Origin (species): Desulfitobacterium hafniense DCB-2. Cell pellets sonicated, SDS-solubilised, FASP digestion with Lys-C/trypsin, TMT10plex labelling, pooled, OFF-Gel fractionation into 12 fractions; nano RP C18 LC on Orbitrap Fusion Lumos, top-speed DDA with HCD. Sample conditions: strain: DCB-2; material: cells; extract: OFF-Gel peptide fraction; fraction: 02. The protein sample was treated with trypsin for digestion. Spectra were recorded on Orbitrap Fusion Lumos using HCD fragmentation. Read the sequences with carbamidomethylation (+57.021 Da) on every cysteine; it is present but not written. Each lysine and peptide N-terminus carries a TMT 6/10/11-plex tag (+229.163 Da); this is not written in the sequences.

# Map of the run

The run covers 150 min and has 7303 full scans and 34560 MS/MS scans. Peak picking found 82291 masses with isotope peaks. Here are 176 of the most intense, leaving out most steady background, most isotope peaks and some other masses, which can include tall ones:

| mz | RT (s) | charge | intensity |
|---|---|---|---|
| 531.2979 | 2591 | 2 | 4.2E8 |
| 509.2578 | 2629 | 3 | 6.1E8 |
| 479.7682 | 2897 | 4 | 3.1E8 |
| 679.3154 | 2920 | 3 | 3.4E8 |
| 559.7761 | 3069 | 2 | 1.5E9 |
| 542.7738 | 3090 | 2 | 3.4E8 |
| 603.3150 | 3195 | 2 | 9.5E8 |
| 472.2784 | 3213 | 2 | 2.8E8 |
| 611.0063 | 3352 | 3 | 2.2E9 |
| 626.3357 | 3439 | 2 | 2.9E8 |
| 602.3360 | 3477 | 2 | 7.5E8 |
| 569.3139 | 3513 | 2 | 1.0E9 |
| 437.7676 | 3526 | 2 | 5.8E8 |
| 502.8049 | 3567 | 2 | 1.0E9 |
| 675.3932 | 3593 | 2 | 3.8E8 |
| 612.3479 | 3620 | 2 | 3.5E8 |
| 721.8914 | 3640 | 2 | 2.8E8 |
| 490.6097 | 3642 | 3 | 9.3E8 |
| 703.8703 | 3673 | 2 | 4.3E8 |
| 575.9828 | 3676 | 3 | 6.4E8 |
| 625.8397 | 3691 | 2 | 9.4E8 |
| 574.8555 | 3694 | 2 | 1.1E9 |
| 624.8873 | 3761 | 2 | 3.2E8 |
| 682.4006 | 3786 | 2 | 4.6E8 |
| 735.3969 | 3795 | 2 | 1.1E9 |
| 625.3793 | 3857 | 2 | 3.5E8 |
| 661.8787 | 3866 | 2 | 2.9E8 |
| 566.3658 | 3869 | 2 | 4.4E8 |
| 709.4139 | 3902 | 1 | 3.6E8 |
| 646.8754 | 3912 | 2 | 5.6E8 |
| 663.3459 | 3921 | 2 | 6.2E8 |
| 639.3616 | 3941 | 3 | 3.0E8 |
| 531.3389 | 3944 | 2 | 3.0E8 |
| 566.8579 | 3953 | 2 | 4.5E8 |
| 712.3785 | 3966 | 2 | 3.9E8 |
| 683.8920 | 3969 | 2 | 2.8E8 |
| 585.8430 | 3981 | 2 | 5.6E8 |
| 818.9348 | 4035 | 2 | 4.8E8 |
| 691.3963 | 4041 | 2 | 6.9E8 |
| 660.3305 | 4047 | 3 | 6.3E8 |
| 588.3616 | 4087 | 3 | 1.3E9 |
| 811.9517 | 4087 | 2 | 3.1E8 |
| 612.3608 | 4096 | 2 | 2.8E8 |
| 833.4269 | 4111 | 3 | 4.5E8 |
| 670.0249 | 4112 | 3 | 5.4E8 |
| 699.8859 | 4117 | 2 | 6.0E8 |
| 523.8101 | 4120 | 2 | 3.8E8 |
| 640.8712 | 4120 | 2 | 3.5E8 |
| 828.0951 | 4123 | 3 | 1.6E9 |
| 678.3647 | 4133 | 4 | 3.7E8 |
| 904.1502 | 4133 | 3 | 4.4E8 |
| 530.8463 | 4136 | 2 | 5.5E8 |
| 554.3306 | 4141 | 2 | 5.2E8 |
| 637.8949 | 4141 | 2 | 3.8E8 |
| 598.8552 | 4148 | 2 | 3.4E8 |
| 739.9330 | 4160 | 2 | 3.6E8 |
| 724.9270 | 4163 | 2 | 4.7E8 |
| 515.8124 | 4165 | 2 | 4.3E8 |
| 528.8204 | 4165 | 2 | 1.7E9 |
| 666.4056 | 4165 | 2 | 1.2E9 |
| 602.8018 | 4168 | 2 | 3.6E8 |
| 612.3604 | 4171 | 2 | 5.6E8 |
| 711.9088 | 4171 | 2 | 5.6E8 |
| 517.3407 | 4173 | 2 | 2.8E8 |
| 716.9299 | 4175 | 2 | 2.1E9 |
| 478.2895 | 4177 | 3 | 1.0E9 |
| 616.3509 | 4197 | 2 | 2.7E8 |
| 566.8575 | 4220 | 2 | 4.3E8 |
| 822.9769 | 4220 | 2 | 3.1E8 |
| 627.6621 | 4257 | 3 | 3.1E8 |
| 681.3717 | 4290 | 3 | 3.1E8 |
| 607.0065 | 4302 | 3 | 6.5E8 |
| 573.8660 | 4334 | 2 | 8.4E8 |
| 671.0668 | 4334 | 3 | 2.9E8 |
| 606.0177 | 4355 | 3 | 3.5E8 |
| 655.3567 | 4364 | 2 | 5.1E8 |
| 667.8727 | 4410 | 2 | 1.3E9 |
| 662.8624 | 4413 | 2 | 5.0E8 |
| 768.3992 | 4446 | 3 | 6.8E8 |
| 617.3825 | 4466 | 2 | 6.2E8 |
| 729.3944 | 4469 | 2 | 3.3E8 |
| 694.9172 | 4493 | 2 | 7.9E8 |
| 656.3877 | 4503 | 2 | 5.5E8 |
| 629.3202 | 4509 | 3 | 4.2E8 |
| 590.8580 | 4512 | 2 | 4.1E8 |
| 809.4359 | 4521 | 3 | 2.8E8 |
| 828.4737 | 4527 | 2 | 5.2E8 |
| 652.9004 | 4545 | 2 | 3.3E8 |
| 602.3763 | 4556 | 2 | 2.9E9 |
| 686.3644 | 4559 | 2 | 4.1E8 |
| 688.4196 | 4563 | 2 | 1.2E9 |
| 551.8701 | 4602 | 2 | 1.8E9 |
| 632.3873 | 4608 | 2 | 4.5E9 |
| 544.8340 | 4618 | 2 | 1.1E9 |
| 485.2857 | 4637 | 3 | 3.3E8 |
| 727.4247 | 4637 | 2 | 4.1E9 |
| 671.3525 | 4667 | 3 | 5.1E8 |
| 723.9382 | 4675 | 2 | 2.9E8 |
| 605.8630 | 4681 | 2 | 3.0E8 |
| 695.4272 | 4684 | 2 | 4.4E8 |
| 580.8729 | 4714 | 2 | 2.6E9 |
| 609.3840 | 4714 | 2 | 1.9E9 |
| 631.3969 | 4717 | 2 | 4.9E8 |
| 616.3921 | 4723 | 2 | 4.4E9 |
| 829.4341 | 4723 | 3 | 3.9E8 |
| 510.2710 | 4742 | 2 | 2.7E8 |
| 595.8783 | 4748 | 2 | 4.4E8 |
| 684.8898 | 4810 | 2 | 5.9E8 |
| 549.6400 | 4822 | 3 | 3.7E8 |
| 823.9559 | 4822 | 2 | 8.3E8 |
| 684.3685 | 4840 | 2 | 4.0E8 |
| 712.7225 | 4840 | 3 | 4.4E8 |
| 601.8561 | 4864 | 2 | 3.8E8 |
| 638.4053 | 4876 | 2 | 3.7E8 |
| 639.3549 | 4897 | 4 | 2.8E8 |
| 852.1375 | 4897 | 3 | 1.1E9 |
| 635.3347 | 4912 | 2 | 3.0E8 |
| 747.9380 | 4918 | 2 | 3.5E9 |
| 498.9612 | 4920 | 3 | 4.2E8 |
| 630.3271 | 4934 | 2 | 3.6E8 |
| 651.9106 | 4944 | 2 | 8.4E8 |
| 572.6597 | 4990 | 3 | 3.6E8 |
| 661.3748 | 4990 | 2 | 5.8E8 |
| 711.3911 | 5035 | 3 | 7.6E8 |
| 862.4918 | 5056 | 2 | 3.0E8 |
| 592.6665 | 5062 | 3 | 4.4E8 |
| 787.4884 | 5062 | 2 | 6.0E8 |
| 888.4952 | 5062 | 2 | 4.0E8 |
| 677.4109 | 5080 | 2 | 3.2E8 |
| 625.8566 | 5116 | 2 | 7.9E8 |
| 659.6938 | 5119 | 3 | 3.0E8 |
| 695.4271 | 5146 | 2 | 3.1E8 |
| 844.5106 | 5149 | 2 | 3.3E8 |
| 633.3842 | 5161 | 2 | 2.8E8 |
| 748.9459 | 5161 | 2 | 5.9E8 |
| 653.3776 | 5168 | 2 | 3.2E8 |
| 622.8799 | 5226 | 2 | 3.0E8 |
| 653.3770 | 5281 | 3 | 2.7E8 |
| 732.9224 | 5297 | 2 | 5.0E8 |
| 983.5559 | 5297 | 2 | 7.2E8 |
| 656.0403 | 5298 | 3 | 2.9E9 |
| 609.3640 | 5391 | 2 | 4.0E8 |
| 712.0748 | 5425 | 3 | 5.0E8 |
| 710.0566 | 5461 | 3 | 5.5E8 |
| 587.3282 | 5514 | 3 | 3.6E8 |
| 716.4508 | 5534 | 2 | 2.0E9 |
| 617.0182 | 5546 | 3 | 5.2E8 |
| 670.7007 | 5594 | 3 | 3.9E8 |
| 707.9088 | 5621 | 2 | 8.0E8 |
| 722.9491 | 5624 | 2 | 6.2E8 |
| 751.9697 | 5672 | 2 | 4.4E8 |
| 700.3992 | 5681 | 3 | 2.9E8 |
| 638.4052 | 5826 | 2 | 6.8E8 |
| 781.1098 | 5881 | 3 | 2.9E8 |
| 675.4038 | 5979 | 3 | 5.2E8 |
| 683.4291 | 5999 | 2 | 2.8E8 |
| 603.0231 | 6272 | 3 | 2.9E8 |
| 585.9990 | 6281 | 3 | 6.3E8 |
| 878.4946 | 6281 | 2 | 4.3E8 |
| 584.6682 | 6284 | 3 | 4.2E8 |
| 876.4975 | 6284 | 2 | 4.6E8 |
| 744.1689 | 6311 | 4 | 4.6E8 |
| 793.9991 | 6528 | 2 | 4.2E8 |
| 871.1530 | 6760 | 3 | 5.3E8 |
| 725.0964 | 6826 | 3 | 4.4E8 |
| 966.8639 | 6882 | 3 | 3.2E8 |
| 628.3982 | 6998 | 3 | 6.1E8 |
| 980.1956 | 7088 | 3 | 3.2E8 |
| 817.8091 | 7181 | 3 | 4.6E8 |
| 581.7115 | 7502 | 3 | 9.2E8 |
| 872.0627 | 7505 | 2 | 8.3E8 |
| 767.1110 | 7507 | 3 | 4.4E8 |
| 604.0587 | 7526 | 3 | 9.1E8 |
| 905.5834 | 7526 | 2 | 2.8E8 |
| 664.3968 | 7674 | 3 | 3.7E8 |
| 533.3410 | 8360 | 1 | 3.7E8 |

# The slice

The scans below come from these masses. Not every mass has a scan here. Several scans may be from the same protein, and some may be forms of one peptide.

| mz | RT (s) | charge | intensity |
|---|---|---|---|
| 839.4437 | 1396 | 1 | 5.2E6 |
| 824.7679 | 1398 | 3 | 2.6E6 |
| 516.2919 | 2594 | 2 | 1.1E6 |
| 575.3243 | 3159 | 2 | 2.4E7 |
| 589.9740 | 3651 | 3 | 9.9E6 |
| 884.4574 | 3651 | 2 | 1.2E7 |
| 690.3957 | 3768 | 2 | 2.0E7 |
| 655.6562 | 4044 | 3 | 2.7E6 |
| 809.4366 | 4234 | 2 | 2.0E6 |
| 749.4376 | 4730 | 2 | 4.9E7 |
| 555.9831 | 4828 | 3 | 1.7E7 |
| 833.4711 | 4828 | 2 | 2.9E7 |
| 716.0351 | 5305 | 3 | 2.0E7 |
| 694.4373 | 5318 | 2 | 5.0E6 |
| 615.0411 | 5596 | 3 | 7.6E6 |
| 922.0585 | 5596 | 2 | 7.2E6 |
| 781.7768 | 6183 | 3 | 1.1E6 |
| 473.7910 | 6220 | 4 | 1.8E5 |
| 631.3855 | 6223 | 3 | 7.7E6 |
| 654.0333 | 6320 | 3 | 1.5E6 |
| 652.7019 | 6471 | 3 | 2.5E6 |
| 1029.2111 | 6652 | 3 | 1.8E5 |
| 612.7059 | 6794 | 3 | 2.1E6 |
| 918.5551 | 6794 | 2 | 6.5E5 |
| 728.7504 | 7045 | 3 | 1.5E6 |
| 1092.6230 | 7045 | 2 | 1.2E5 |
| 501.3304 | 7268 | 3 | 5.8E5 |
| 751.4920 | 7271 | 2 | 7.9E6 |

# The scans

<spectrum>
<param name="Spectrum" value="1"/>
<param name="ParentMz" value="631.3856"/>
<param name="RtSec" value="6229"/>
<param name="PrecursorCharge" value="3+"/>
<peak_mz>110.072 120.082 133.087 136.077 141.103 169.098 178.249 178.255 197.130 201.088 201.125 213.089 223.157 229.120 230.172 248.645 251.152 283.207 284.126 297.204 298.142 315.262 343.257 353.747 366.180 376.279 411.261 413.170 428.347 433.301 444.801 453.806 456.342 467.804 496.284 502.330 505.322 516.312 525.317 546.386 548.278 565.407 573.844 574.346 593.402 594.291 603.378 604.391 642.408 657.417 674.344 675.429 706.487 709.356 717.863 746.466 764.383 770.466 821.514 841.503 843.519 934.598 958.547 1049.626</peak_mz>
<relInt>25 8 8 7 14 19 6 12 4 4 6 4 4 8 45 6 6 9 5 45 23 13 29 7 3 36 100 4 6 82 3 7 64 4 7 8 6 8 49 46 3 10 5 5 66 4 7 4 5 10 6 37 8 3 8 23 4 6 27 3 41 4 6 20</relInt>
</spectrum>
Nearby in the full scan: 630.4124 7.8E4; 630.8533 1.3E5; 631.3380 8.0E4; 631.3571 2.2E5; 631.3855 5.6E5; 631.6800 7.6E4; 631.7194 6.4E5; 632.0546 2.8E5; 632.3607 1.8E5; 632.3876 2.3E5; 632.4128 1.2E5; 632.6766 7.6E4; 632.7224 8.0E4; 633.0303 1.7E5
Best hit: IIHIDIDPAEIGK (confident)
Labelled peaks: y1 = 376.279; y2 = 433.301; y3 = 546.386; y4 = 675.429; y5 = 746.466; y6 = 843.519; y7 = 958.547; b1 = 343.257; b2 = 456.342; b3 = 593.402; b3++ = 297.204; b4 = 706.487; b4++ = 353.747; b5 = 821.514; b5++ = 411.261; b6 = 934.598; b6++ = 467.804; b7 = 1049.626; b7++ = 525.317; b8++ = 573.844; y4-H2O = 657.417; b7-H2O++ = 516.312; a1 = 315.262; a2 = 428.347; a3 = 565.407; internal PA-CO = 141.103; internal PA = 169.098; internal AE = 201.088; internal ID-CO = 201.125; internal DP = 213.089; internal IH-CO = 223.157; internal ID = 229.120; internal IH = 251.152; internal DPA = 284.126; internal PAE = 298.142; internal HID = 366.180; internal DPAE = 413.170; Imm-H = 110.072; intact tag = 230.172; b8++ isotope = 574.346

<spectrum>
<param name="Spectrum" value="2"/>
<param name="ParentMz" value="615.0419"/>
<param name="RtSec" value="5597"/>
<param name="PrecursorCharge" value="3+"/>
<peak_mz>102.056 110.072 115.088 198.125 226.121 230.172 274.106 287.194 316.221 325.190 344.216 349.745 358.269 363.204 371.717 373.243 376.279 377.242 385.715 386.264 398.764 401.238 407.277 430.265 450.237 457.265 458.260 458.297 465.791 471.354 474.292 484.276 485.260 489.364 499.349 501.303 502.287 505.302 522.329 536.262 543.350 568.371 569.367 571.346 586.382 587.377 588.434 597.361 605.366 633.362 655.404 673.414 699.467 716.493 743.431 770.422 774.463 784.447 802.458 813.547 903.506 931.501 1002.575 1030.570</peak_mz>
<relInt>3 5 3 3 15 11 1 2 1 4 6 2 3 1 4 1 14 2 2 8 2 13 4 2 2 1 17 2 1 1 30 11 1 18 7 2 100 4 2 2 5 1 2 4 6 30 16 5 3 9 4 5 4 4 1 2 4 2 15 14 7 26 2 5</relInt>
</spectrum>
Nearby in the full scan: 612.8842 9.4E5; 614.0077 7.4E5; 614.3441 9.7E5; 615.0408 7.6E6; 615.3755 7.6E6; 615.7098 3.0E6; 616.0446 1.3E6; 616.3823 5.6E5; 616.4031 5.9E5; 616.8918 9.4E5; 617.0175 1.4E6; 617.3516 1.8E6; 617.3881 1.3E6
Best hit: GVISSEEVPQVLK (confident)
Labelled peaks: y1 = 376.279; y2 = 489.364; y3 = 588.434; y4 = 716.493; y5 = 813.547; y5++ = 407.277; b1 = 287.194; b2 = 386.264; b3 = 499.349; b4 = 586.382; b5 = 673.414; b6 = 802.458; b7 = 931.501; b8 = 1030.570; y4-NH3 = 699.467; y5-NH3++ = 398.764; b4-H2O = 568.371; b5-H2O = 655.404; b6-H2O = 784.447; a2 = 358.269; a3 = 471.354; a6 = 774.463; a7 = 903.506; a8 = 1002.575; internal VPQ = 325.190; Imm-E = 102.056; intact tag = 230.172

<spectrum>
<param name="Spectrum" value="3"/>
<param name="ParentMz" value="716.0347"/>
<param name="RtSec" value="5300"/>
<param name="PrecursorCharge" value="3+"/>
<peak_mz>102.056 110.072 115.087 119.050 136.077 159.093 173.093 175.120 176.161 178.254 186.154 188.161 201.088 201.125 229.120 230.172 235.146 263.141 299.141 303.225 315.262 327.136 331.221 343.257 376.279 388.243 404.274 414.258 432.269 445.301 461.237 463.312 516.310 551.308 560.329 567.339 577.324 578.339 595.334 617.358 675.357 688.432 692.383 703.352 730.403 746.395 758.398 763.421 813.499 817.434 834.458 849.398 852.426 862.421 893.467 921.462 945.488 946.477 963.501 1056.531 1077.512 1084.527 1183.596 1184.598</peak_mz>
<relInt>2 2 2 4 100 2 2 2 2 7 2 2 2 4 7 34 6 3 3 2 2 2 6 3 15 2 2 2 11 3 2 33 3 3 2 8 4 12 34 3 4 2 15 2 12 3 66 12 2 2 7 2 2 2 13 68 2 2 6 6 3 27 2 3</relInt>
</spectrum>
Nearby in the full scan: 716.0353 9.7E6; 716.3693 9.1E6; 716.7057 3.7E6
Best hit: TTYYYYVEAANDSK (confident)
Labelled peaks: y1 = 376.279; y2 = 463.312; y3 = 578.339; y4 = 692.383; y5 = 763.421; y6 = 834.458; y7 = 963.501; b1 = 331.221; b2 = 432.269; b3 = 595.334; b4 = 758.398; b5 = 921.462; b6 = 1084.527; b7 = 1183.596; y2-H2O = 445.301; y3-H2O = 560.329; y4-NH3 = 675.357; y5-NH3 = 746.395; y6-NH3 = 817.434; y7-H2O = 945.488; y7-NH3 = 946.477; y12-NH3++ = 849.398; b2-H2O = 414.258; b3-H2O = 577.324; a1 = 303.225; a2 = 404.274; a3 = 567.339; a4 = 730.403; a5 = 893.467; a6 = 1056.531; internal EA-CO = 173.093; internal EA = 201.088; internal VE-CO = 201.125; internal VE = 229.120; internal YV-CO = 235.146; internal YV = 263.141; internal YY-CO = 299.141; internal YY = 327.136; Imm-E = 102.056; Imm-Y = 136.077; intact tag = 230.172; b7 isotope = 1184.598

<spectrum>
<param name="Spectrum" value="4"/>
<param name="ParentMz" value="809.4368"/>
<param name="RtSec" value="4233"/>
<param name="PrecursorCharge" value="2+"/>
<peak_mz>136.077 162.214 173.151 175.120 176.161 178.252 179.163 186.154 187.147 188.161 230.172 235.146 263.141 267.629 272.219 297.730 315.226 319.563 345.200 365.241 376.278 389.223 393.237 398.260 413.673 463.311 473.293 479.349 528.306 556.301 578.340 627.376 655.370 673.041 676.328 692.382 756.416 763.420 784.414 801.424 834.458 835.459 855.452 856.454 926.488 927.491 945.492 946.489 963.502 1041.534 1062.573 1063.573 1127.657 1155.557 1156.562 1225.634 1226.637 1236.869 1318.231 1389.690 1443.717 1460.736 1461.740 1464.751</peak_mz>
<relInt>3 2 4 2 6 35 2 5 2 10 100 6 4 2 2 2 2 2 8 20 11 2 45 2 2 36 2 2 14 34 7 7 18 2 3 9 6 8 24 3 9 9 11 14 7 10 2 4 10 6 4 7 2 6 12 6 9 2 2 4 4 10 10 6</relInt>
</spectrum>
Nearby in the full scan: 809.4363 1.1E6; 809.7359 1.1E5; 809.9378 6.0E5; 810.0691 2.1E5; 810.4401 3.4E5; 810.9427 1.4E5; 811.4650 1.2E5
Relative to scan 3, this peptide measures about 528.22 Da lighter. The peaks in common include scan 3's y1, y2, y3, y4, y5, y6 and y7. Moved by the same mass: that scan's b5 to 393.237 (b1 here), b6 to 556.301 (b2 here), b7 to 655.370 (b3 here).
Best hit: YYVEAANDSK (confident)
Labelled peaks: y1 = 376.278; y2 = 463.311; y3 = 578.340; y4 = 692.382; y5 = 763.420; y6 = 834.458; y7 = 963.502; y8 = 1062.573; y9 = 1225.634; b1 = 393.237; b2 = 556.301; b3 = 655.370; b4 = 784.414; b5 = 855.452; b6 = 926.488; b8 = 1155.557; y7-H2O = 945.492; a1 = 365.241; a2 = 528.306; a3 = 627.376; a4 = 756.416; internal YV-CO = 235.146; internal YV = 263.141; Imm-Y = 136.077; intact tag = 230.172; y6 isotope = 835.459

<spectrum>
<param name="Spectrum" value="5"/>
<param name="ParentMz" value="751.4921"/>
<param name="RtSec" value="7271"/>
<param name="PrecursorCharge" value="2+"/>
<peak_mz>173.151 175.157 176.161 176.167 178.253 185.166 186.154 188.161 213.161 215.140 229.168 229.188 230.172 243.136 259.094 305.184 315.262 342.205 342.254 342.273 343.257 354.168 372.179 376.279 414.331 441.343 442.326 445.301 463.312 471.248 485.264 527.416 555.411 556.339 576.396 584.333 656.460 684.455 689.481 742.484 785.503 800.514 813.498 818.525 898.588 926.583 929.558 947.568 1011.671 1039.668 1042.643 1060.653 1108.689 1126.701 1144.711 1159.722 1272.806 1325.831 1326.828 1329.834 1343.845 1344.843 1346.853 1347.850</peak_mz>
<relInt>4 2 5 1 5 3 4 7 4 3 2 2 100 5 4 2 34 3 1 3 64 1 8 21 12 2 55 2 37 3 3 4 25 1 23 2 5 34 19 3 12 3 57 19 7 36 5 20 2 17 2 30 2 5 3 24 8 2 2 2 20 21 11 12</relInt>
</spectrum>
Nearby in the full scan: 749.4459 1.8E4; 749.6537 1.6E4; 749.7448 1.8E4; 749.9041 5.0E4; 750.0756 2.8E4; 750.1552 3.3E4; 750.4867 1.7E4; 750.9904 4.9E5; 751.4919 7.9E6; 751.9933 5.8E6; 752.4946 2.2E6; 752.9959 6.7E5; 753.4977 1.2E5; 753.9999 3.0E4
Best hit: LVLEELLSK (confident)
Labelled peaks: y1 = 376.279; y2 = 463.312; y3 = 576.396; y4 = 689.481; y5 = 818.525; y6 = 947.568; y7 = 1060.653; y8 = 1159.722; b1 = 343.257; b2 = 442.326; b3 = 555.411; b4 = 684.455; b5 = 813.498; b6 = 926.583; b7 = 1039.668; b8 = 1126.701; y2-H2O = 445.301; y5-H2O = 800.514; y6-H2O = 929.558; y7-H2O = 1042.643; b8-H2O = 1108.689; a1 = 315.262; a2 = 414.331; a3 = 527.416; a4 = 656.460; a5 = 785.503; a6 = 898.588; a7 = 1011.671; precursor-H2O++ = 742.484; internal VL-CO = 185.166; internal VL = 213.161; internal LE-CO = 215.140; internal LE = 243.136; internal EE = 259.094; internal VLE = 342.205; internal LEE-H2O = 354.168; internal LEE = 372.179; internal VLEE = 471.248; internal LEEL = 485.264; intact tag = 230.172

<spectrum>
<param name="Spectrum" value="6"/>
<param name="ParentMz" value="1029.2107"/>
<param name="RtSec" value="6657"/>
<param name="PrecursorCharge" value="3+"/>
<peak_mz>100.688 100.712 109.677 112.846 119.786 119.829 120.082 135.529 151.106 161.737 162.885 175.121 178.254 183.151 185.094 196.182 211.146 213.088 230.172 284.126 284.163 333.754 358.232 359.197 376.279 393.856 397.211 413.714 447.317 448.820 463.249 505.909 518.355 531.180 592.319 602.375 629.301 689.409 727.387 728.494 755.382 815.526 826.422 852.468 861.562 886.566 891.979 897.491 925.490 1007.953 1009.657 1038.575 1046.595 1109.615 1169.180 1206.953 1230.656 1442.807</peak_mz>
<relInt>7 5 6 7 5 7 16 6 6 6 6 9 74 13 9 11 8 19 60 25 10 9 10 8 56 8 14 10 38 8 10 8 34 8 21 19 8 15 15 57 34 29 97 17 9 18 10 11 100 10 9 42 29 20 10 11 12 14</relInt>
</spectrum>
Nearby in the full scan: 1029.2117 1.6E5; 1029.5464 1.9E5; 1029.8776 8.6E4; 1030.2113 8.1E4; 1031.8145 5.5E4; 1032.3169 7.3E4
Best hit: STSSYAVLASGENFPDALCASPLAAK (confident)
Labelled peaks: y1 = 376.279; y2 = 447.317; y3 = 518.355; y5 = 728.494; y6 = 815.526; y7 = 886.566; y8 = 1046.595; y12 = 1442.807; y14++ = 852.468; b4 = 592.319; b5 = 755.382; b6 = 826.422; b7 = 925.490; b8 = 1038.575; b9 = 1109.615; a5 = 727.387; a7 = 897.491; internal PL-CO = 183.151; internal SP = 185.094; internal PL = 211.146; internal PD = 213.088; internal PDA = 284.126; internal PDAL = 397.211; Imm-F = 120.082; intact tag = 230.172

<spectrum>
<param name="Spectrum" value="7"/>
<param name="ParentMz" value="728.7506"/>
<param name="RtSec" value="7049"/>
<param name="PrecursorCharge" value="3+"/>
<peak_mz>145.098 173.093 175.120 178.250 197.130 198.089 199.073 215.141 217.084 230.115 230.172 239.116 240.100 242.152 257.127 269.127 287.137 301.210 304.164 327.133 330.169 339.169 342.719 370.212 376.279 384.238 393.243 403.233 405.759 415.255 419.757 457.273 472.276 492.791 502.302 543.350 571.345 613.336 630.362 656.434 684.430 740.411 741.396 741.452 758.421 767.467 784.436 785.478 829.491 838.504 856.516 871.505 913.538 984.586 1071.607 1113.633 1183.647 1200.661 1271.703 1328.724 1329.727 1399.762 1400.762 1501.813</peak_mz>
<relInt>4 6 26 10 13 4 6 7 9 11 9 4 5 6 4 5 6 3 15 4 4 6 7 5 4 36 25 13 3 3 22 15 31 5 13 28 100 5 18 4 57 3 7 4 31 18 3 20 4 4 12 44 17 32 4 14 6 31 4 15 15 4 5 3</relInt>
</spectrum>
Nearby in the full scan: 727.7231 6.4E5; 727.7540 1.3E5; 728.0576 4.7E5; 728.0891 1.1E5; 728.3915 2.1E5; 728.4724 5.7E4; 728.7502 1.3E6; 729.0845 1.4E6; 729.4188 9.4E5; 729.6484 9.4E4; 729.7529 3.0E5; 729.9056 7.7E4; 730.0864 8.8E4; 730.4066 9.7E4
Best hit: AGGGVITAGASEILQQVVER (confident)
Labelled peaks: y1 = 175.120; y2 = 304.164; y3 = 403.233; y4 = 502.302; y5 = 630.362; y6 = 758.421; y7 = 871.505; y9 = 1113.633; y11 = 1271.703; y12 = 1328.724; y13 = 1399.762; b1 = 301.210; b3 = 415.255; b4 = 472.276; b5 = 571.345; b6 = 684.430; b7 = 785.478; b8 = 856.516; b9 = 913.538; b11 = 1071.607; b12 = 1200.661; y2-NH3 = 287.137; y5-NH3 = 613.336; y6-H2O = 740.411; y6-NH3 = 741.396; y10-NH3 = 1183.647; b7-H2O = 767.467; b8-H2O = 838.504; a5 = 543.350; a6 = 656.434; internal TA-CO = 145.098; internal TA = 173.093; internal IT-H2O = 197.130; internal SE-H2O = 199.073; internal IT = 215.141; internal SE = 217.084; internal TAG = 230.115; internal LQ = 242.152; internal QQ = 257.127; internal SEI = 330.169; internal LQQ = 370.212; intact tag = 230.172; y12 isotope = 1329.727; y13 isotope = 1400.762

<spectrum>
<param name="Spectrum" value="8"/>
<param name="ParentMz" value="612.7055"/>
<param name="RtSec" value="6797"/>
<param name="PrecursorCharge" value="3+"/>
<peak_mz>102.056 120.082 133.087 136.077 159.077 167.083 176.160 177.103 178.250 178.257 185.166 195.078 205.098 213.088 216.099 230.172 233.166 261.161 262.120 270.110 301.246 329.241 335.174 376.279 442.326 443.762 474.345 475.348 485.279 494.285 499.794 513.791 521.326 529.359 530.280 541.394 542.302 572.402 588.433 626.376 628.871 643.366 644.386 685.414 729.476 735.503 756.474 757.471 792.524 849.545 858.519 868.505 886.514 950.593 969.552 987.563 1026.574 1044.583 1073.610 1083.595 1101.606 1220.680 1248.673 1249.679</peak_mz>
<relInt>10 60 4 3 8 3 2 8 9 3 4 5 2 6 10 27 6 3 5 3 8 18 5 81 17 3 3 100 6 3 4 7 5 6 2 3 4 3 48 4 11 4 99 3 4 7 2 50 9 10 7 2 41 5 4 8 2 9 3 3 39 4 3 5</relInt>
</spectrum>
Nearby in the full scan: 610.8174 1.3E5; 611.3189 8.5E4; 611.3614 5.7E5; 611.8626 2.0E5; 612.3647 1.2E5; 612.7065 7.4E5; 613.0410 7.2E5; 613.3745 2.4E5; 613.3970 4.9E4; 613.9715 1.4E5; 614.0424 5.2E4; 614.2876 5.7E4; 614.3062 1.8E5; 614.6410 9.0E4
Best hit: VISDLETGGFLVK (confident)
Labelled peaks: y1 = 376.279; y2 = 475.348; y3 = 588.433; y4 = 735.503; y5 = 792.524; y6 = 849.545; y7 = 950.593; b1 = 329.241; b2 = 442.326; b3 = 529.359; b4 = 644.386; b5 = 757.471; b6 = 886.514; b7 = 987.563; b8 = 1044.583; b9 = 1101.606; b10 = 1248.673; b4-H2O = 626.376; b6-H2O = 868.505; b7-H2O = 969.552; b8-H2O = 1026.574; b9-H2O = 1083.595; a1 = 301.246; a5 = 729.476; a6 = 858.519; a9 = 1073.610; a10 = 1220.680; internal TG = 159.077; internal GF-CO = 177.103; internal GF = 205.098; internal TGG = 216.099; internal FL-CO = 233.166; internal FL = 261.161; internal GGF = 262.120; Imm-E = 102.056; Imm-F = 120.082; intact tag = 230.172; b10 isotope = 1249.679

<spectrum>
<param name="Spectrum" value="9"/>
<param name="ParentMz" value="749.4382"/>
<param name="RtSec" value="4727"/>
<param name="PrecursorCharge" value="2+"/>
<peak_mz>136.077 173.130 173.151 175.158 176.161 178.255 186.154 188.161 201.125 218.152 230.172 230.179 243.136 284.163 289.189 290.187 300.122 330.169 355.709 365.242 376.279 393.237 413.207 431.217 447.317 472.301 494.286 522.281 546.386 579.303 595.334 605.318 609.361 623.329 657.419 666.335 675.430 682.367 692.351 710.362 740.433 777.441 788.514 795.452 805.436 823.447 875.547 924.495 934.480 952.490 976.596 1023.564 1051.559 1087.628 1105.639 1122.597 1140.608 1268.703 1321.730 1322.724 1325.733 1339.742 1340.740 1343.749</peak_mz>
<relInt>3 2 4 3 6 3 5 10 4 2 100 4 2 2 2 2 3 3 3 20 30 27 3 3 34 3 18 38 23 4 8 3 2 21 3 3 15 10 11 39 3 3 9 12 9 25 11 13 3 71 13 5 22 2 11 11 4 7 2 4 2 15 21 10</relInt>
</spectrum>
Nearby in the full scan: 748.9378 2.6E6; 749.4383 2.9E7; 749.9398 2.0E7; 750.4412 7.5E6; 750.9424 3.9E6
Best hit: YETSLEVAK (confident)
Labelled peaks: y1 = 376.279; y2 = 447.317; y3 = 546.386; y4 = 675.430; y5 = 788.514; y6 = 875.547; y7 = 976.596; y8 = 1105.639; b1 = 393.237; b2 = 522.281; b3 = 623.329; b4 = 710.362; b5 = 823.447; b6 = 952.490; b7 = 1051.559; b8 = 1122.597; y4-H2O = 657.419; y8-H2O = 1087.628; b3-H2O = 605.318; b4-H2O = 692.351; b5-H2O = 805.436; b6-H2O = 934.480; a1 = 365.242; a2 = 494.286; a3 = 595.334; a4 = 682.367; a5 = 795.452; a6 = 924.495; a7 = 1023.564; precursor-H2O++ = 740.433; internal SL-CO = 173.130; internal SL = 201.125; internal LE = 243.136; internal SLE = 330.169; internal ETSL = 431.217; Imm-Y = 136.077; intact tag = 230.172

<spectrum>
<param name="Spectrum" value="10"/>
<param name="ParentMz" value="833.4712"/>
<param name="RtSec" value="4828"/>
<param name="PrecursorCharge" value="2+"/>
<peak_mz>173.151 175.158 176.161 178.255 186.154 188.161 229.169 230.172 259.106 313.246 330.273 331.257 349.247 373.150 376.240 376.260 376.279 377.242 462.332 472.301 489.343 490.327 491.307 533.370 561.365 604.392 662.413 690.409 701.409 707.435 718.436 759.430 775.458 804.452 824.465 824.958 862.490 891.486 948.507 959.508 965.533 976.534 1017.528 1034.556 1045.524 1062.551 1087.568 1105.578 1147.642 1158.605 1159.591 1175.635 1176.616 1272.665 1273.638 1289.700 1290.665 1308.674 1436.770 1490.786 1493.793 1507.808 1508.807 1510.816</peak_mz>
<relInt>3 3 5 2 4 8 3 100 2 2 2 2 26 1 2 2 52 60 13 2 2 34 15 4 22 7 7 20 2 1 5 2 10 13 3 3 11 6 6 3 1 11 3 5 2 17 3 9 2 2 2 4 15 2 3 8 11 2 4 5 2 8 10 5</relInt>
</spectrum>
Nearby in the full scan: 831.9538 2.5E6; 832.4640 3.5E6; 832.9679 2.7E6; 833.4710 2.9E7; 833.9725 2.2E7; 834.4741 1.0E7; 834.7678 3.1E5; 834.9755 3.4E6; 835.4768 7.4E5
Best hit: FIAENSGNIDK (confident)
Labelled peaks: y1 = 376.279; y2 = 491.307; y3 = 604.392; y4 = 718.436; y5 = 775.458; y6 = 862.490; y7 = 976.534; y8 = 1105.578; y9 = 1176.616; y10 = 1289.700; b1 = 377.242; b2 = 490.327; b3 = 561.365; b4 = 690.409; b5 = 804.452; b6 = 891.486; b7 = 948.507; b8 = 1062.551; b9 = 1175.635; b10 = 1290.665; y4-NH3 = 701.409; y7-NH3 = 959.508; y8-H2O = 1087.568; y9-NH3 = 1159.591; b8-NH3 = 1045.524; b9-NH3 = 1158.605; b10-H2O = 1272.665; b10-NH3 = 1273.638; a1 = 349.247; a2 = 462.332; a3 = 533.370; a4 = 662.413; a8 = 1034.556; a9 = 1147.642; precursor-H2O++ = 824.465; precursor-NH3++ = 824.958; internal NSG = 259.106; internal NSGN = 373.150; intact tag = 230.172

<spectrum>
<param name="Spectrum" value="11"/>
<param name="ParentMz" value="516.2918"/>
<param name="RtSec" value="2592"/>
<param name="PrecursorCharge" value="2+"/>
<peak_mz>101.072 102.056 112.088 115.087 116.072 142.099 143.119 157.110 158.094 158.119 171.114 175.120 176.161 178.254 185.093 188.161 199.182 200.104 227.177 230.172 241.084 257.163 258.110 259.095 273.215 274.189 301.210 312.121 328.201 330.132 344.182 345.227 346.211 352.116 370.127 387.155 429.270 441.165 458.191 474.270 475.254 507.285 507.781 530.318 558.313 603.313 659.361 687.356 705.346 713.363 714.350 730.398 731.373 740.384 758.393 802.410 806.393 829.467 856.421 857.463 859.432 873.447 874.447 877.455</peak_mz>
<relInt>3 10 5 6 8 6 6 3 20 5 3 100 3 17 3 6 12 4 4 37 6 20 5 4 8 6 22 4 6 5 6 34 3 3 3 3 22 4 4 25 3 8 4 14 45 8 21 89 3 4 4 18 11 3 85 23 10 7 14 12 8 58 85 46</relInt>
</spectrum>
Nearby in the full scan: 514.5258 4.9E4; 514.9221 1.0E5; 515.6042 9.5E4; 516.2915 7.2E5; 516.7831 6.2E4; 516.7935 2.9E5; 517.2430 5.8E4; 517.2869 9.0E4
Best hit: AQEEAVR (confident)
Labelled peaks: y1 = 175.120; y2 = 274.189; y3 = 345.227; y4 = 474.270; y5 = 603.313; y6 = 731.373; b1 = 301.210; b2 = 429.270; b3 = 558.313; b4 = 687.356; b5 = 758.393; b6 = 857.463; y1-H2O = 157.110; y1-NH3 = 158.094; y2-NH3 = 257.163; y3-NH3 = 328.201; y6-H2O = 713.363; y6-NH3 = 714.350; b5-H2O = 740.384; a1 = 273.215; a3 = 530.318; a4 = 659.361; a5 = 730.398; a6 = 829.467; precursor-H2O++ = 507.285; precursor-NH3++ = 507.781; internal AV-CO = 143.119; internal AV = 171.114; internal EE-H2O = 241.084; internal QE = 258.110; internal EE = 259.095; internal EEA-H2O = 312.121; internal EEA = 330.132; internal QEE = 387.155; internal QEEA = 458.191; Imm-Q = 101.072; Imm-E = 102.056; Imm-R-NH3 = 112.088; intact tag = 230.172

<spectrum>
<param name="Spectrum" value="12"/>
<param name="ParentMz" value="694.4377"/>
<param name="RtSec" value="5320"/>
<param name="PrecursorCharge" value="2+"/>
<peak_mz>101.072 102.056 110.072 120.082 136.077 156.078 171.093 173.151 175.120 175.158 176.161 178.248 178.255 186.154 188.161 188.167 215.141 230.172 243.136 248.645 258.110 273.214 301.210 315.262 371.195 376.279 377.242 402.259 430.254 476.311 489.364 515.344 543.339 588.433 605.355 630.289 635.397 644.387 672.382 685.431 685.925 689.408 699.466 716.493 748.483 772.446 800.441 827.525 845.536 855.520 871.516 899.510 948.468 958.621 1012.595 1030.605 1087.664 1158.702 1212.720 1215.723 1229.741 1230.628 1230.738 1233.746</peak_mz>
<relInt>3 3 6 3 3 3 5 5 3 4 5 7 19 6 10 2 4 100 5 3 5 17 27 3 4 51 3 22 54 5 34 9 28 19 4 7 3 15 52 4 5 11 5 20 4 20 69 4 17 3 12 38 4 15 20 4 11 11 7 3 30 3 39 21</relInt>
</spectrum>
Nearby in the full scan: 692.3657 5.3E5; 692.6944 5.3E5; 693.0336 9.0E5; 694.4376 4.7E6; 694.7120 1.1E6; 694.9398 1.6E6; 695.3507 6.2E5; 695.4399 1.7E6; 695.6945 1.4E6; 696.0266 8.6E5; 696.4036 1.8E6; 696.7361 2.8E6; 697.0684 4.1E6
Best hit: AELEQVLK (confident)
Labelled peaks: y1 = 376.279; y2 = 489.364; y3 = 588.433; y4 = 716.493; y5 = 845.536; y6 = 958.621; y7 = 1087.664; b1 = 301.210; b2 = 430.254; b3 = 543.339; b4 = 672.382; b5 = 800.441; b6 = 899.510; b7 = 1012.595; y4-NH3 = 699.466; y5-H2O = 827.525; a1 = 273.214; a2 = 402.259; a3 = 515.344; a4 = 644.387; a5 = 772.446; a6 = 871.516; precursor-H2O++ = 685.431; precursor-NH3++ = 685.925; internal EL-CO = 215.141; internal EL = 243.136; internal EQ = 258.110; internal LEQ = 371.195; Imm-Q = 101.072; Imm-E = 102.056; intact tag = 230.172

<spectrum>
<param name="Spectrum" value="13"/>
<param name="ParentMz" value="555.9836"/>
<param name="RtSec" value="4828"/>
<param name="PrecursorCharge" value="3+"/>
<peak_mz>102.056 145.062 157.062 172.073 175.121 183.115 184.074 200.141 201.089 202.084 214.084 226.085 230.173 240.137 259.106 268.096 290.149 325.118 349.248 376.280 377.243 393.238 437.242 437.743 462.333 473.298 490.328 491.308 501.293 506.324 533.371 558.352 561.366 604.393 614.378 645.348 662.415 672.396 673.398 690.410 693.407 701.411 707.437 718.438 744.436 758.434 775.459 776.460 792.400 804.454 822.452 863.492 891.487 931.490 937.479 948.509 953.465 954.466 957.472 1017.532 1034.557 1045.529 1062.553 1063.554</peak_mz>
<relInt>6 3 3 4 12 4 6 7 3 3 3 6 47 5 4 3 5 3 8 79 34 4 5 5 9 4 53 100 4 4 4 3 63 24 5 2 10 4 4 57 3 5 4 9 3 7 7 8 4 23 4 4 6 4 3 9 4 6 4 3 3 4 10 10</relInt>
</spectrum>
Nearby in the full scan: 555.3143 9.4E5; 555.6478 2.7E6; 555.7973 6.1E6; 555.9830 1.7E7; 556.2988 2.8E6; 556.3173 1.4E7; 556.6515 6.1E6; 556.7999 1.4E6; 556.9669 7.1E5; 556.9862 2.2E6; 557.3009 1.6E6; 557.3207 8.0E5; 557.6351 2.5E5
The same neutral mass as scan 10, in a different charge state and at about the same time. Recurring here: scan 10's b6, b7, b8, y1, y2, y3, y4 and y5.
Best hit: FIAENSGNIDK (confident)
Labelled peaks: y1 = 376.280; y2 = 491.308; y3 = 604.393; y4 = 718.438; y5 = 775.459; b1 = 377.243; b2 = 490.328; b3 = 561.366; b4 = 690.410; b5 = 804.454; b6 = 891.487; b7 = 948.509; b8 = 1062.553; y2-H2O = 473.298; y4-NH3 = 701.411; y5-NH3 = 758.434; b4-H2O = 672.396; b7-NH3 = 931.490; b8-NH3 = 1045.529; a1 = 349.248; a2 = 462.333; a3 = 533.371; a4 = 662.415; a5 = 776.460; a6 = 863.492; a8 = 1034.557; internal SG = 145.062; internal GN = 172.073; internal NS-H2O = 184.074; internal AE = 201.089; internal NS = 202.084; internal NSG = 259.106; Imm-E = 102.056; intact tag = 230.173; b8 isotope = 1063.554

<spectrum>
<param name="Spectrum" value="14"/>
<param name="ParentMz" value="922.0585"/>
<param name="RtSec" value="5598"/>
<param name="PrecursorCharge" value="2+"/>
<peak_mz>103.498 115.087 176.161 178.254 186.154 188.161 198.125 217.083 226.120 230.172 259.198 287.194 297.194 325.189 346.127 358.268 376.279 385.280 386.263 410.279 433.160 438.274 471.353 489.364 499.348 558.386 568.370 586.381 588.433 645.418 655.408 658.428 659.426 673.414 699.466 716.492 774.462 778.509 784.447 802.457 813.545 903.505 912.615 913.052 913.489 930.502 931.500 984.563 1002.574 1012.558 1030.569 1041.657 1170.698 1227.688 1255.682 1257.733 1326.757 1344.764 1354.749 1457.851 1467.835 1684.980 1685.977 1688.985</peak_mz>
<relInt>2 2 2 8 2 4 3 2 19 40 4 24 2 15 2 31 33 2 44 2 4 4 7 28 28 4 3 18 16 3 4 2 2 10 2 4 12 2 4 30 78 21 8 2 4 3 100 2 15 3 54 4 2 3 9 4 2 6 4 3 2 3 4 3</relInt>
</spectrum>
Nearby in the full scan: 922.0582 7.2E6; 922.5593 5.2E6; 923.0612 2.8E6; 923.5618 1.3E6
The same neutral mass as scan 2, in a different charge state and at about the same time. The peaks in common include scan 2's b6, b7, b8, y1, y2, y3, y4 and y5.
Best hit: GVISSEEVPQVLK (confident)
Labelled peaks: y1 = 376.279; y2 = 489.364; y3 = 588.433; y4 = 716.492; y5 = 813.545; y6 = 912.615; y7 = 1041.657; y8 = 1170.698; y9 = 1257.733; y10 = 1344.764; y11 = 1457.851; b1 = 287.194; b2 = 386.263; b3 = 499.348; b4 = 586.381; b5 = 673.414; b6 = 802.457; b7 = 931.500; b8 = 1030.569; b10 = 1255.682; b11 = 1354.749; b12 = 1467.835; y4-NH3 = 699.466; y10-H2O = 1326.757; b4-H2O = 568.370; b5-H2O = 655.408; b6-H2O = 784.447; b7-H2O = 913.489; b8-H2O = 1012.558; a1 = 259.198; a2 = 358.268; a3 = 471.353; a4 = 558.386; a5 = 645.418; a6 = 774.462; a7 = 903.505; a8 = 1002.574; a10 = 1227.688; precursor-H2O++ = 913.052; internal PQ-CO = 198.125; internal SE = 217.083; internal PQ = 226.120; internal VPQ = 325.189; internal SEE = 346.127; internal SSEE = 433.160; internal PQVL = 438.274; intact tag = 230.172

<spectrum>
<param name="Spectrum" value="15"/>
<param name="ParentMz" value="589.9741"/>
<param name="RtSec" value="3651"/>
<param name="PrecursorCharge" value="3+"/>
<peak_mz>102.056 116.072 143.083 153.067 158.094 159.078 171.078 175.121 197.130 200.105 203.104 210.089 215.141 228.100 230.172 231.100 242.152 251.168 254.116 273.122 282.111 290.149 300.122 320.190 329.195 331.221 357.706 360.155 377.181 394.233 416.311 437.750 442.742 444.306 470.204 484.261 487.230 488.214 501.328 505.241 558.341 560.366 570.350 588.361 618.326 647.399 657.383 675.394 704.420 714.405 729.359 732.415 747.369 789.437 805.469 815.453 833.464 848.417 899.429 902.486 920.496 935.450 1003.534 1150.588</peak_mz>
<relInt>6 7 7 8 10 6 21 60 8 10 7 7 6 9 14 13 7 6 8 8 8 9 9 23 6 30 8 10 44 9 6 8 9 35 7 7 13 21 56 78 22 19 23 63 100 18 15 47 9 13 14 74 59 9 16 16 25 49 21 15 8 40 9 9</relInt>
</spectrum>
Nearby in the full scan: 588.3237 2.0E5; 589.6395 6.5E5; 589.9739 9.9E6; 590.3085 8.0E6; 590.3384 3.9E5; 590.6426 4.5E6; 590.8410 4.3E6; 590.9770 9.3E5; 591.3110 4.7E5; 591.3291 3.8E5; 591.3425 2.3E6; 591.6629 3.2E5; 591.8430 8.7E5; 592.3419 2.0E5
Best hit: TLGSSGTSTEIQSDR (confident)
Labelled peaks: y1 = 175.121; y2 = 290.149; y3 = 377.181; y4 = 505.241; y5 = 618.326; y6 = 747.369; y7 = 848.417; y8 = 935.450; b1 = 331.221; b2 = 444.306; b3 = 501.328; b4 = 588.361; b5 = 675.394; b6 = 732.415; b7 = 833.464; b8 = 920.496; b10 = 1150.588; y1-NH3 = 158.094; y2-NH3 = 273.122; y3-NH3 = 360.155; y4-H2O = 487.230; y4-NH3 = 488.214; y6-H2O = 729.359; b4-H2O = 570.350; b5-H2O = 657.383; b6-H2O = 714.405; b7-H2O = 815.453; b8-H2O = 902.486; b9-H2O = 1003.534; a2 = 416.311; a4 = 560.366; a5 = 647.399; a6 = 704.420; a7 = 805.469; internal GT = 159.078; internal TE-CO = 203.104; internal TE = 231.100; internal IQ = 242.152; Imm-E = 102.056; intact tag = 230.172

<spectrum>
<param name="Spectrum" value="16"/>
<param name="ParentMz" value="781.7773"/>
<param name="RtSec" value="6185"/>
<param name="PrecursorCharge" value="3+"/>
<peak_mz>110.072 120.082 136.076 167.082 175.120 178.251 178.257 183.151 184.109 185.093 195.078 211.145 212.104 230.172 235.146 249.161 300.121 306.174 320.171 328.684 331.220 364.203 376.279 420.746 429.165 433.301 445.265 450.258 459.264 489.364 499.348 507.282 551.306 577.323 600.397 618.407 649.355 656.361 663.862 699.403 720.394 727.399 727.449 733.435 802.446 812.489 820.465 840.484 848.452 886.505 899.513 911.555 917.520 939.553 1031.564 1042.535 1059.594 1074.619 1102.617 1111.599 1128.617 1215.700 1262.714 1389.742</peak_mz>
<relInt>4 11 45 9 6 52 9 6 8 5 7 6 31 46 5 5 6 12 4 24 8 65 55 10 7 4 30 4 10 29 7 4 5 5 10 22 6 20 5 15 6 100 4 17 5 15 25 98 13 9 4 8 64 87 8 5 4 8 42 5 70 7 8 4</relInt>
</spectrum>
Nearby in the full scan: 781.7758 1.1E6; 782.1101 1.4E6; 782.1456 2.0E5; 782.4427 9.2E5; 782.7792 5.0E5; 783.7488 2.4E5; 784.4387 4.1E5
Best hit: TNPNALVYIPNPSDELK (confident)
Labelled peaks: y1 = 376.279; y2 = 489.364; y3 = 618.407; y4 = 733.435; y5 = 820.465; y6 = 917.520; y6++ = 459.264; y7 = 1031.564; y8 = 1128.617; b1 = 331.220; b2 = 445.265; b4 = 656.361; b5 = 727.399; b6 = 840.484; b7 = 939.553; b8 = 1102.617; b9 = 1215.700; y3-H2O = 600.397; y6-H2O = 899.513; y6-H2O++ = 450.258; y7-H2O++ = 507.282; y8-NH3 = 1111.599; a5 = 699.403; a6 = 812.489; a7 = 911.555; a8 = 1074.619; internal PS-H2O = 167.082; internal IP-CO = 183.151; internal NP-CO = 184.109; internal PS = 185.093; internal IP = 211.145; internal NP = 212.104; internal PSD = 300.121; internal PSDE = 429.165; Imm-Y = 136.076; intact tag = 230.172

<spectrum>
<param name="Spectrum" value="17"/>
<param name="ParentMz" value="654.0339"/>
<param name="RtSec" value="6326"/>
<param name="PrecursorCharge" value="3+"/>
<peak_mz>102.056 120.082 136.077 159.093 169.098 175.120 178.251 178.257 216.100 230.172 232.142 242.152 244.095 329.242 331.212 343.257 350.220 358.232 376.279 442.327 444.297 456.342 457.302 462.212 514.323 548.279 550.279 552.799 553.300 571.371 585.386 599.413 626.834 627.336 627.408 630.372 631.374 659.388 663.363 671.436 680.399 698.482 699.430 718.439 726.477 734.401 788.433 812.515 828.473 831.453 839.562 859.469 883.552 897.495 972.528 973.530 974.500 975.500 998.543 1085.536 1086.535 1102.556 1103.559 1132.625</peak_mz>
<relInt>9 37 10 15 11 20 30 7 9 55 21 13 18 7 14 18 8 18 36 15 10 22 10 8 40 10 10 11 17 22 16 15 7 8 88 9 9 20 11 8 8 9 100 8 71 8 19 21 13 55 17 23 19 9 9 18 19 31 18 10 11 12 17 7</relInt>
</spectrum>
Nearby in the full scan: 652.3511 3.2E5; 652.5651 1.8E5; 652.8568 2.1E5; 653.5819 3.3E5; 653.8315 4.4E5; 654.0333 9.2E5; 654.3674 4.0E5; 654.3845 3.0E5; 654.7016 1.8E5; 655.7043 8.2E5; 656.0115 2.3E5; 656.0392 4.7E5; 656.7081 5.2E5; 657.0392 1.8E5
Best hit: ILENESTLPALAW[Trp->Kynurenin]NR (fairly confident)
Labelled peaks: y1 = 175.120; y4 = 550.279; y5 = 663.363; y6 = 734.401; y7 = 831.453; y10 = 1132.625; b1 = 343.257; b2 = 456.342; b3 = 585.386; b4 = 699.430; b5 = 828.473; y3-NH3 = 462.212; b6-H2O = 897.495; b7-H2O = 998.543; a4 = 671.436; Imm-E = 102.056; Imm-W = 159.093; intact tag = 230.172

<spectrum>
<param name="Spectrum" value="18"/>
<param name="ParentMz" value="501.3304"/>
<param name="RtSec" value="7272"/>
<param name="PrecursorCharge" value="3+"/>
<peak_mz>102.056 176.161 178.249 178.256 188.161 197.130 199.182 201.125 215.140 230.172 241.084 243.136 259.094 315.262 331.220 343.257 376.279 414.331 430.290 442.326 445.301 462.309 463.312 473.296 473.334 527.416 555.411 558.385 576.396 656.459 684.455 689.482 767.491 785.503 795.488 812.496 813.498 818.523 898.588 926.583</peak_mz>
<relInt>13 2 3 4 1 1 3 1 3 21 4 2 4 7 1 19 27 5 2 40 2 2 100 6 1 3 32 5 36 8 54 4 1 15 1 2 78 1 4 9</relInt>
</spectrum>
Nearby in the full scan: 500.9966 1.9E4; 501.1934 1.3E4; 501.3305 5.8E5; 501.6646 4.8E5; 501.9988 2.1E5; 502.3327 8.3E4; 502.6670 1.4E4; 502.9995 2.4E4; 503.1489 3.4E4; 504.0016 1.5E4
The same neutral mass as scan 5, at another charge and at about the same time. Shared peaks include that scan's b4, b5, b6, y1, y2, y3, y4 and y5.
Best hit: LVLEELLSK (confident)
Labelled peaks: y1 = 376.279; y2 = 463.312; y3 = 576.396; y4 = 689.482; y5 = 818.523; b1 = 343.257; b2 = 442.326; b3 = 555.411; b4 = 684.455; b5 = 813.498; b6 = 926.583; y2-H2O = 445.301; y3-H2O = 558.385; b5-H2O = 795.488; a1 = 315.262; a2 = 414.331; a3 = 527.416; a4 = 656.459; a5 = 785.503; a6 = 898.588; internal LS = 201.125; internal LE-CO = 215.140; internal EE-H2O = 241.084; internal LE = 243.136; internal EE = 259.094; Imm-E = 102.056; intact tag = 230.172

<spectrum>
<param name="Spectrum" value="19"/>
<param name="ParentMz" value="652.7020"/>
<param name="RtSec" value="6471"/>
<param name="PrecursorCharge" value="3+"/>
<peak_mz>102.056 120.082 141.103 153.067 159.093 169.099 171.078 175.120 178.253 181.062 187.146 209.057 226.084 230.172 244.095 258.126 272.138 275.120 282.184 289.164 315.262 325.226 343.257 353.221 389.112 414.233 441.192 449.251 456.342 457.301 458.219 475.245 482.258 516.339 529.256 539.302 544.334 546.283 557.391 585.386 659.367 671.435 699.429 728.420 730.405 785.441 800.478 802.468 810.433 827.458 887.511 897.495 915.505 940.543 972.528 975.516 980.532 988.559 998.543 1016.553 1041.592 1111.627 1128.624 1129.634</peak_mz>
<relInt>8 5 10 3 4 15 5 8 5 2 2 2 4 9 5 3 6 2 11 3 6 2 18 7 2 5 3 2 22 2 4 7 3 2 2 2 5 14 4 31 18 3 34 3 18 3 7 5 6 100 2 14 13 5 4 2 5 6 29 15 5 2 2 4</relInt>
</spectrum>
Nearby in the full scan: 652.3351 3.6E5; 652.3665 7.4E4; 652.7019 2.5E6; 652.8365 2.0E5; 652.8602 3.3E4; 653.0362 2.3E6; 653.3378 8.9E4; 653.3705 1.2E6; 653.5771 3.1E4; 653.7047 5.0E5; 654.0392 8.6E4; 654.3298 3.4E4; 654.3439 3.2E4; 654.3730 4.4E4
Relative to scan 17, this peptide measures about 4.00 Da lighter. The peaks in common include that scan's b1, b2, b3, b4 and y1. Shifted by that mass: that scan's y4 to 546.283, y5 to 659.367, y6 to 730.405, y7 to 827.458, y10 to 1128.624.
Best hit: ILENESTLPALAWNR (confident)
Labelled peaks: y1 = 175.120; y2 = 289.164; y3 = 475.245; y4 = 546.283; y5 = 659.367; y6 = 730.405; y7 = 827.458; y7++ = 414.233; y8 = 940.543; y9 = 1041.592; y10 = 1128.624; b1 = 343.257; b2 = 456.342; b3 = 585.386; b4 = 699.429; b6 = 915.505; b7 = 1016.553; b8 = 1129.634; y2-NH3 = 272.138; y3-NH3 = 458.219; y4-NH3 = 529.256; y7-NH3 = 810.433; b6-H2O = 897.495; b7-H2O = 998.543; b8-H2O = 1111.627; a1 = 315.262; a3 = 557.391; a4 = 671.435; a6 = 887.511; a7 = 988.559; internal PA-CO = 141.103; internal PA = 169.099; internal EN-H2O = 226.084; internal EN = 244.095; internal AW = 258.126; internal LPA = 282.184; internal PALA = 353.221; internal PALAW = 539.302; Imm-E = 102.056; Imm-W = 159.093; intact tag = 230.172

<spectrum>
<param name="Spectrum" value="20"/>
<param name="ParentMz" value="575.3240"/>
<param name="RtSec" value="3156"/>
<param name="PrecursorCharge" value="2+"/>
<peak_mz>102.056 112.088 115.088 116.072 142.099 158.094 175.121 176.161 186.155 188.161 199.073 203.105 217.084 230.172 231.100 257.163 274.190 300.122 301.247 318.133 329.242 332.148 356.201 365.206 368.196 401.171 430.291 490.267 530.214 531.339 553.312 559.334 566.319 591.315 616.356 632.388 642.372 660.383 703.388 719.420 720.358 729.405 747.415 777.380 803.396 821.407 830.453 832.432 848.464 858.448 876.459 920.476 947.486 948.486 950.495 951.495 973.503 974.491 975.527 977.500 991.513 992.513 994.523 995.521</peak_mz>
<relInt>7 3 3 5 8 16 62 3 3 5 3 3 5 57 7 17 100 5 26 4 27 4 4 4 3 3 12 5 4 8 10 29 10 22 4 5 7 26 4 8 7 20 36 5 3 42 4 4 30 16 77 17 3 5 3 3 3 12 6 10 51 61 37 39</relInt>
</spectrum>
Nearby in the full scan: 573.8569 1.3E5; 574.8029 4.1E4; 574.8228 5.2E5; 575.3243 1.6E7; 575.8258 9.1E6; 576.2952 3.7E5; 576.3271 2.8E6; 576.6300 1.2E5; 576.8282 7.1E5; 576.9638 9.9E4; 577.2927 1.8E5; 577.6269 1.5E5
Best hit: VTETSEVR (confident)
Labelled peaks: y1 = 175.121; y2 = 274.190; y4 = 490.267; y5 = 591.315; y6 = 720.358; y7 = 821.407; b1 = 329.242; b2 = 430.291; b3 = 559.334; b4 = 660.383; b5 = 747.415; b6 = 876.459; b7 = 975.527; y1-NH3 = 158.094; y2-NH3 = 257.163; y7-H2O = 803.396; b4-H2O = 642.372; b5-H2O = 729.405; b6-H2O = 858.448; a1 = 301.247; a3 = 531.339; a4 = 632.388; a5 = 719.420; a6 = 848.464; precursor-H2O++ = 566.319; internal SE-H2O = 199.073; internal TE-CO = 203.105; internal SE = 217.084; internal TE = 231.100; internal ETS-H2O = 300.122; internal ETS = 318.133; internal TET = 332.148; Imm-E = 102.056; Imm-R-NH3 = 112.088; intact tag = 230.172

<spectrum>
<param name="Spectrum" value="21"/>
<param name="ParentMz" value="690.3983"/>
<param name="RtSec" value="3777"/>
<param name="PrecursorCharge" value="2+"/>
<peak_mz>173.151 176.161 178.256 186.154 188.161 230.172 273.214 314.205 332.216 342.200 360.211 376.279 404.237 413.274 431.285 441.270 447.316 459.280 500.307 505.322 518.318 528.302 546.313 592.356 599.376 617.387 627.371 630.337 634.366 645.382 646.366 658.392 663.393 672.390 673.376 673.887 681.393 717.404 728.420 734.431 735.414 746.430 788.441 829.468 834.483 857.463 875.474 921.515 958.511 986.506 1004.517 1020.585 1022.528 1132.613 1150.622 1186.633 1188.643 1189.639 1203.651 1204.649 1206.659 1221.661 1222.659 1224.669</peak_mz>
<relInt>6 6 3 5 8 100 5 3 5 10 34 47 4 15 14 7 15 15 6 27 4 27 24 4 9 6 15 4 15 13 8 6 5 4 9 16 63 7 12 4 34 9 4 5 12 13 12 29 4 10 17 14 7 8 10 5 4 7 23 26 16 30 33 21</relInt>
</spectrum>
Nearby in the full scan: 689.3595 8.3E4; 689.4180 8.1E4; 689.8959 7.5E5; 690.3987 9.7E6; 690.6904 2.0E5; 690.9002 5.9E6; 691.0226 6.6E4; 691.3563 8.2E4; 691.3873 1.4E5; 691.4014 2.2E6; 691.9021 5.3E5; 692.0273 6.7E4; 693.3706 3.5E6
Best hit: SSLQ[Deamidated]AASEK (fairly confident)
Labelled peaks: y1 = 376.279; y2 = 505.322; y3 = 592.356; y4 = 663.393; y5 = 734.431; b2 = 404.237; b4 = 646.366; b5 = 717.404; b6 = 788.441; b7 = 875.474; b8 = 1004.517; y4-H2O = 645.382; b7-H2O = 857.463; b8-H2O = 986.506; precursor-H2O++ = 681.393; intact tag = 230.172

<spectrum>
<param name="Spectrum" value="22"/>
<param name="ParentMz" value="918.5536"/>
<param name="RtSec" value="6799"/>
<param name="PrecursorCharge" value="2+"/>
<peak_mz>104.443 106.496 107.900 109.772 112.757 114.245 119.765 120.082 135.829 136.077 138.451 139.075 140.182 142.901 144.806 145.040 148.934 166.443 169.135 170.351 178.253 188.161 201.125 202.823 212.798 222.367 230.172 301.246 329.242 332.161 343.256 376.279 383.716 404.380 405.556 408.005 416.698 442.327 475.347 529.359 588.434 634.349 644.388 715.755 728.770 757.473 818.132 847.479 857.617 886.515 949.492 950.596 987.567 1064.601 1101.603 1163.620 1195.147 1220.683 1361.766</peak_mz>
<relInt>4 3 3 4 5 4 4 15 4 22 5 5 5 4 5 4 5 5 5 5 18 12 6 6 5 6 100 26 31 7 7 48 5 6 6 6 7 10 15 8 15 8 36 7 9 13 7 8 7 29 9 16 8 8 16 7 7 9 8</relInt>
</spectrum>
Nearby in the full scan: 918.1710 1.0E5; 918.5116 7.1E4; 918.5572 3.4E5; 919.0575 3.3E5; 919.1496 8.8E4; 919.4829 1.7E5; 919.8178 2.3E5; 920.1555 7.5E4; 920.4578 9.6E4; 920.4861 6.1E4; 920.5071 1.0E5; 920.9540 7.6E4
Same neutral mass as scan 8, in a different charge state and at about the same time. Shared peaks include that scan's b5, b6, b7, b9, y1, y2, y3 and y7.
Best hit: VISDLETGGFLVK (confident)
Labelled peaks: y1 = 376.279; y2 = 475.347; y3 = 588.434; y7 = 950.596; b1 = 329.242; b2 = 442.327; b3 = 529.359; b4 = 644.388; b5 = 757.473; b6 = 886.515; b7 = 987.567; b9 = 1101.603; b11 = 1361.766; a1 = 301.246; internal IS = 201.125; Imm-F = 120.082; intact tag = 230.172

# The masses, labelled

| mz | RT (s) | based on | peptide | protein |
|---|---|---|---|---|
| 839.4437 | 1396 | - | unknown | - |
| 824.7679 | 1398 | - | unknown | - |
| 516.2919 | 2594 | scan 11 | AQEEAVR | DUF4116 domain-containing protein (B8FRU2) |
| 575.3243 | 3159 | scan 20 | VTETSEVR | Acetolactate synthase (B8FU96) |
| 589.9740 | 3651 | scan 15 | TLGSSGTSTEIQSDR | Putative cell wall binding repeat 2-containing protein (B8FWI5) |
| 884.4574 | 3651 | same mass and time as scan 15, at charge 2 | TLGSSGTSTEIQSDR | Putative cell wall binding repeat 2-containing protein (B8FWI5) |
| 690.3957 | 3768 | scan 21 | SSLQ[Deamidated]AASEK | Putative cell wall binding repeat 2-containing protein (B8FWI5) |
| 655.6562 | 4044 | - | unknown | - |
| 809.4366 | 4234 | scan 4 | YYVEAANDSK | Putative cell wall binding repeat 2-containing protein (B8FWI5) |
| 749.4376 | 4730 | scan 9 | YETSLEVAK | Putative cell wall binding repeat 2-containing protein (B8FWI5) |
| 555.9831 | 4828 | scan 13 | FIAENSGNIDK | Putative cell wall binding repeat 2-containing protein (B8FWI5) |
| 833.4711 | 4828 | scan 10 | FIAENSGNIDK | Putative cell wall binding repeat 2-containing protein (B8FWI5) |
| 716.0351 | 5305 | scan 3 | TTYYYYVEAANDSK | Putative cell wall binding repeat 2-containing protein (B8FWI5) |
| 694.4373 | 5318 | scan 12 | AELEQVLK | DUF4116 domain-containing protein (B8FRU2) |
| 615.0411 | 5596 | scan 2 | GVISSEEVPQVLK | Transcriptional regulator, CarD family (B8G1T6) |
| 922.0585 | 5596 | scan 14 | GVISSEEVPQVLK | Transcriptional regulator, CarD family (B8G1T6) |
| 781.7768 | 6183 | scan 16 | TNPNALVYIPNPSDELK | DUF4116 domain-containing protein (B8FRU2) |
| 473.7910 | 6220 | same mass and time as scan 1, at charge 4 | IIHIDIDPAEIGK | Acetolactate synthase (B8FU96) |
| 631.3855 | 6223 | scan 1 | IIHIDIDPAEIGK | Acetolactate synthase (B8FU96) |
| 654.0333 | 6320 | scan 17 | ILENESTLPALAW[Trp->Kynurenin]NR | Transcriptional regulator, CarD family (B8G1T6) |
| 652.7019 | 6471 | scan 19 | ILENESTLPALAWNR | Transcriptional regulator, CarD family (B8G1T6) |
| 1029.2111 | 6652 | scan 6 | STSSYAVLASGENFPDALCASPLAAK | Putative cell wall binding repeat 2-containing protein (B8FWI5) |
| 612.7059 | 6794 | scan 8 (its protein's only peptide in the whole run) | VISDLETGGFLVK | Transcriptional regulator, MarR family (B8FW56) (rests on one peptide) |
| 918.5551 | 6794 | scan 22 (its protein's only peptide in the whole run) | VISDLETGGFLVK | Transcriptional regulator, MarR family (B8FW56) (rests on one peptide) |
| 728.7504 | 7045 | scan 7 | AGGGVITAGASEILQQVVER | Acetolactate synthase (B8FU96) |
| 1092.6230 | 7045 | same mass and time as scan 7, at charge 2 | AGGGVITAGASEILQQVVER | Acetolactate synthase (B8FU96) |
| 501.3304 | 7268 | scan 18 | LVLEELLSK | Acetolactate synthase (B8FU96) |
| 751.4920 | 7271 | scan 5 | LVLEELLSK | Acetolactate synthase (B8FU96) |

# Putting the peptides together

- Scans 1, 5, 7, 18 and 20: 4 peptides of Acetolactate synthase (Dhaf_2482, B8FU96). These scans cover residues 217-236, 305-317, 331-339 and 513-520 of its 561 residues.
- Scans 2, 14, 17 and 19: 2 peptides of Transcriptional regulator, CarD family (Dhaf_0392, B8G1T6). These scans cover residues 59-86 of its 158 residues.
- Scans 3, 4, 6, 9, 10, 13, 15 and 21: 7 peptides of Putative cell wall binding repeat 2-containing protein (Dhaf_4482, B8FWI5). These scans cover residues 118-132, 151-176, 238-246, 380-399 and 768-781 of its 795 residues.
- Scans 11, 12 and 16: 3 peptides of DUF4116 domain-containing protein (Dhaf_2043, B8FRU2). These scans cover residues 12-28, 137-143 and 203-210 of its 266 residues.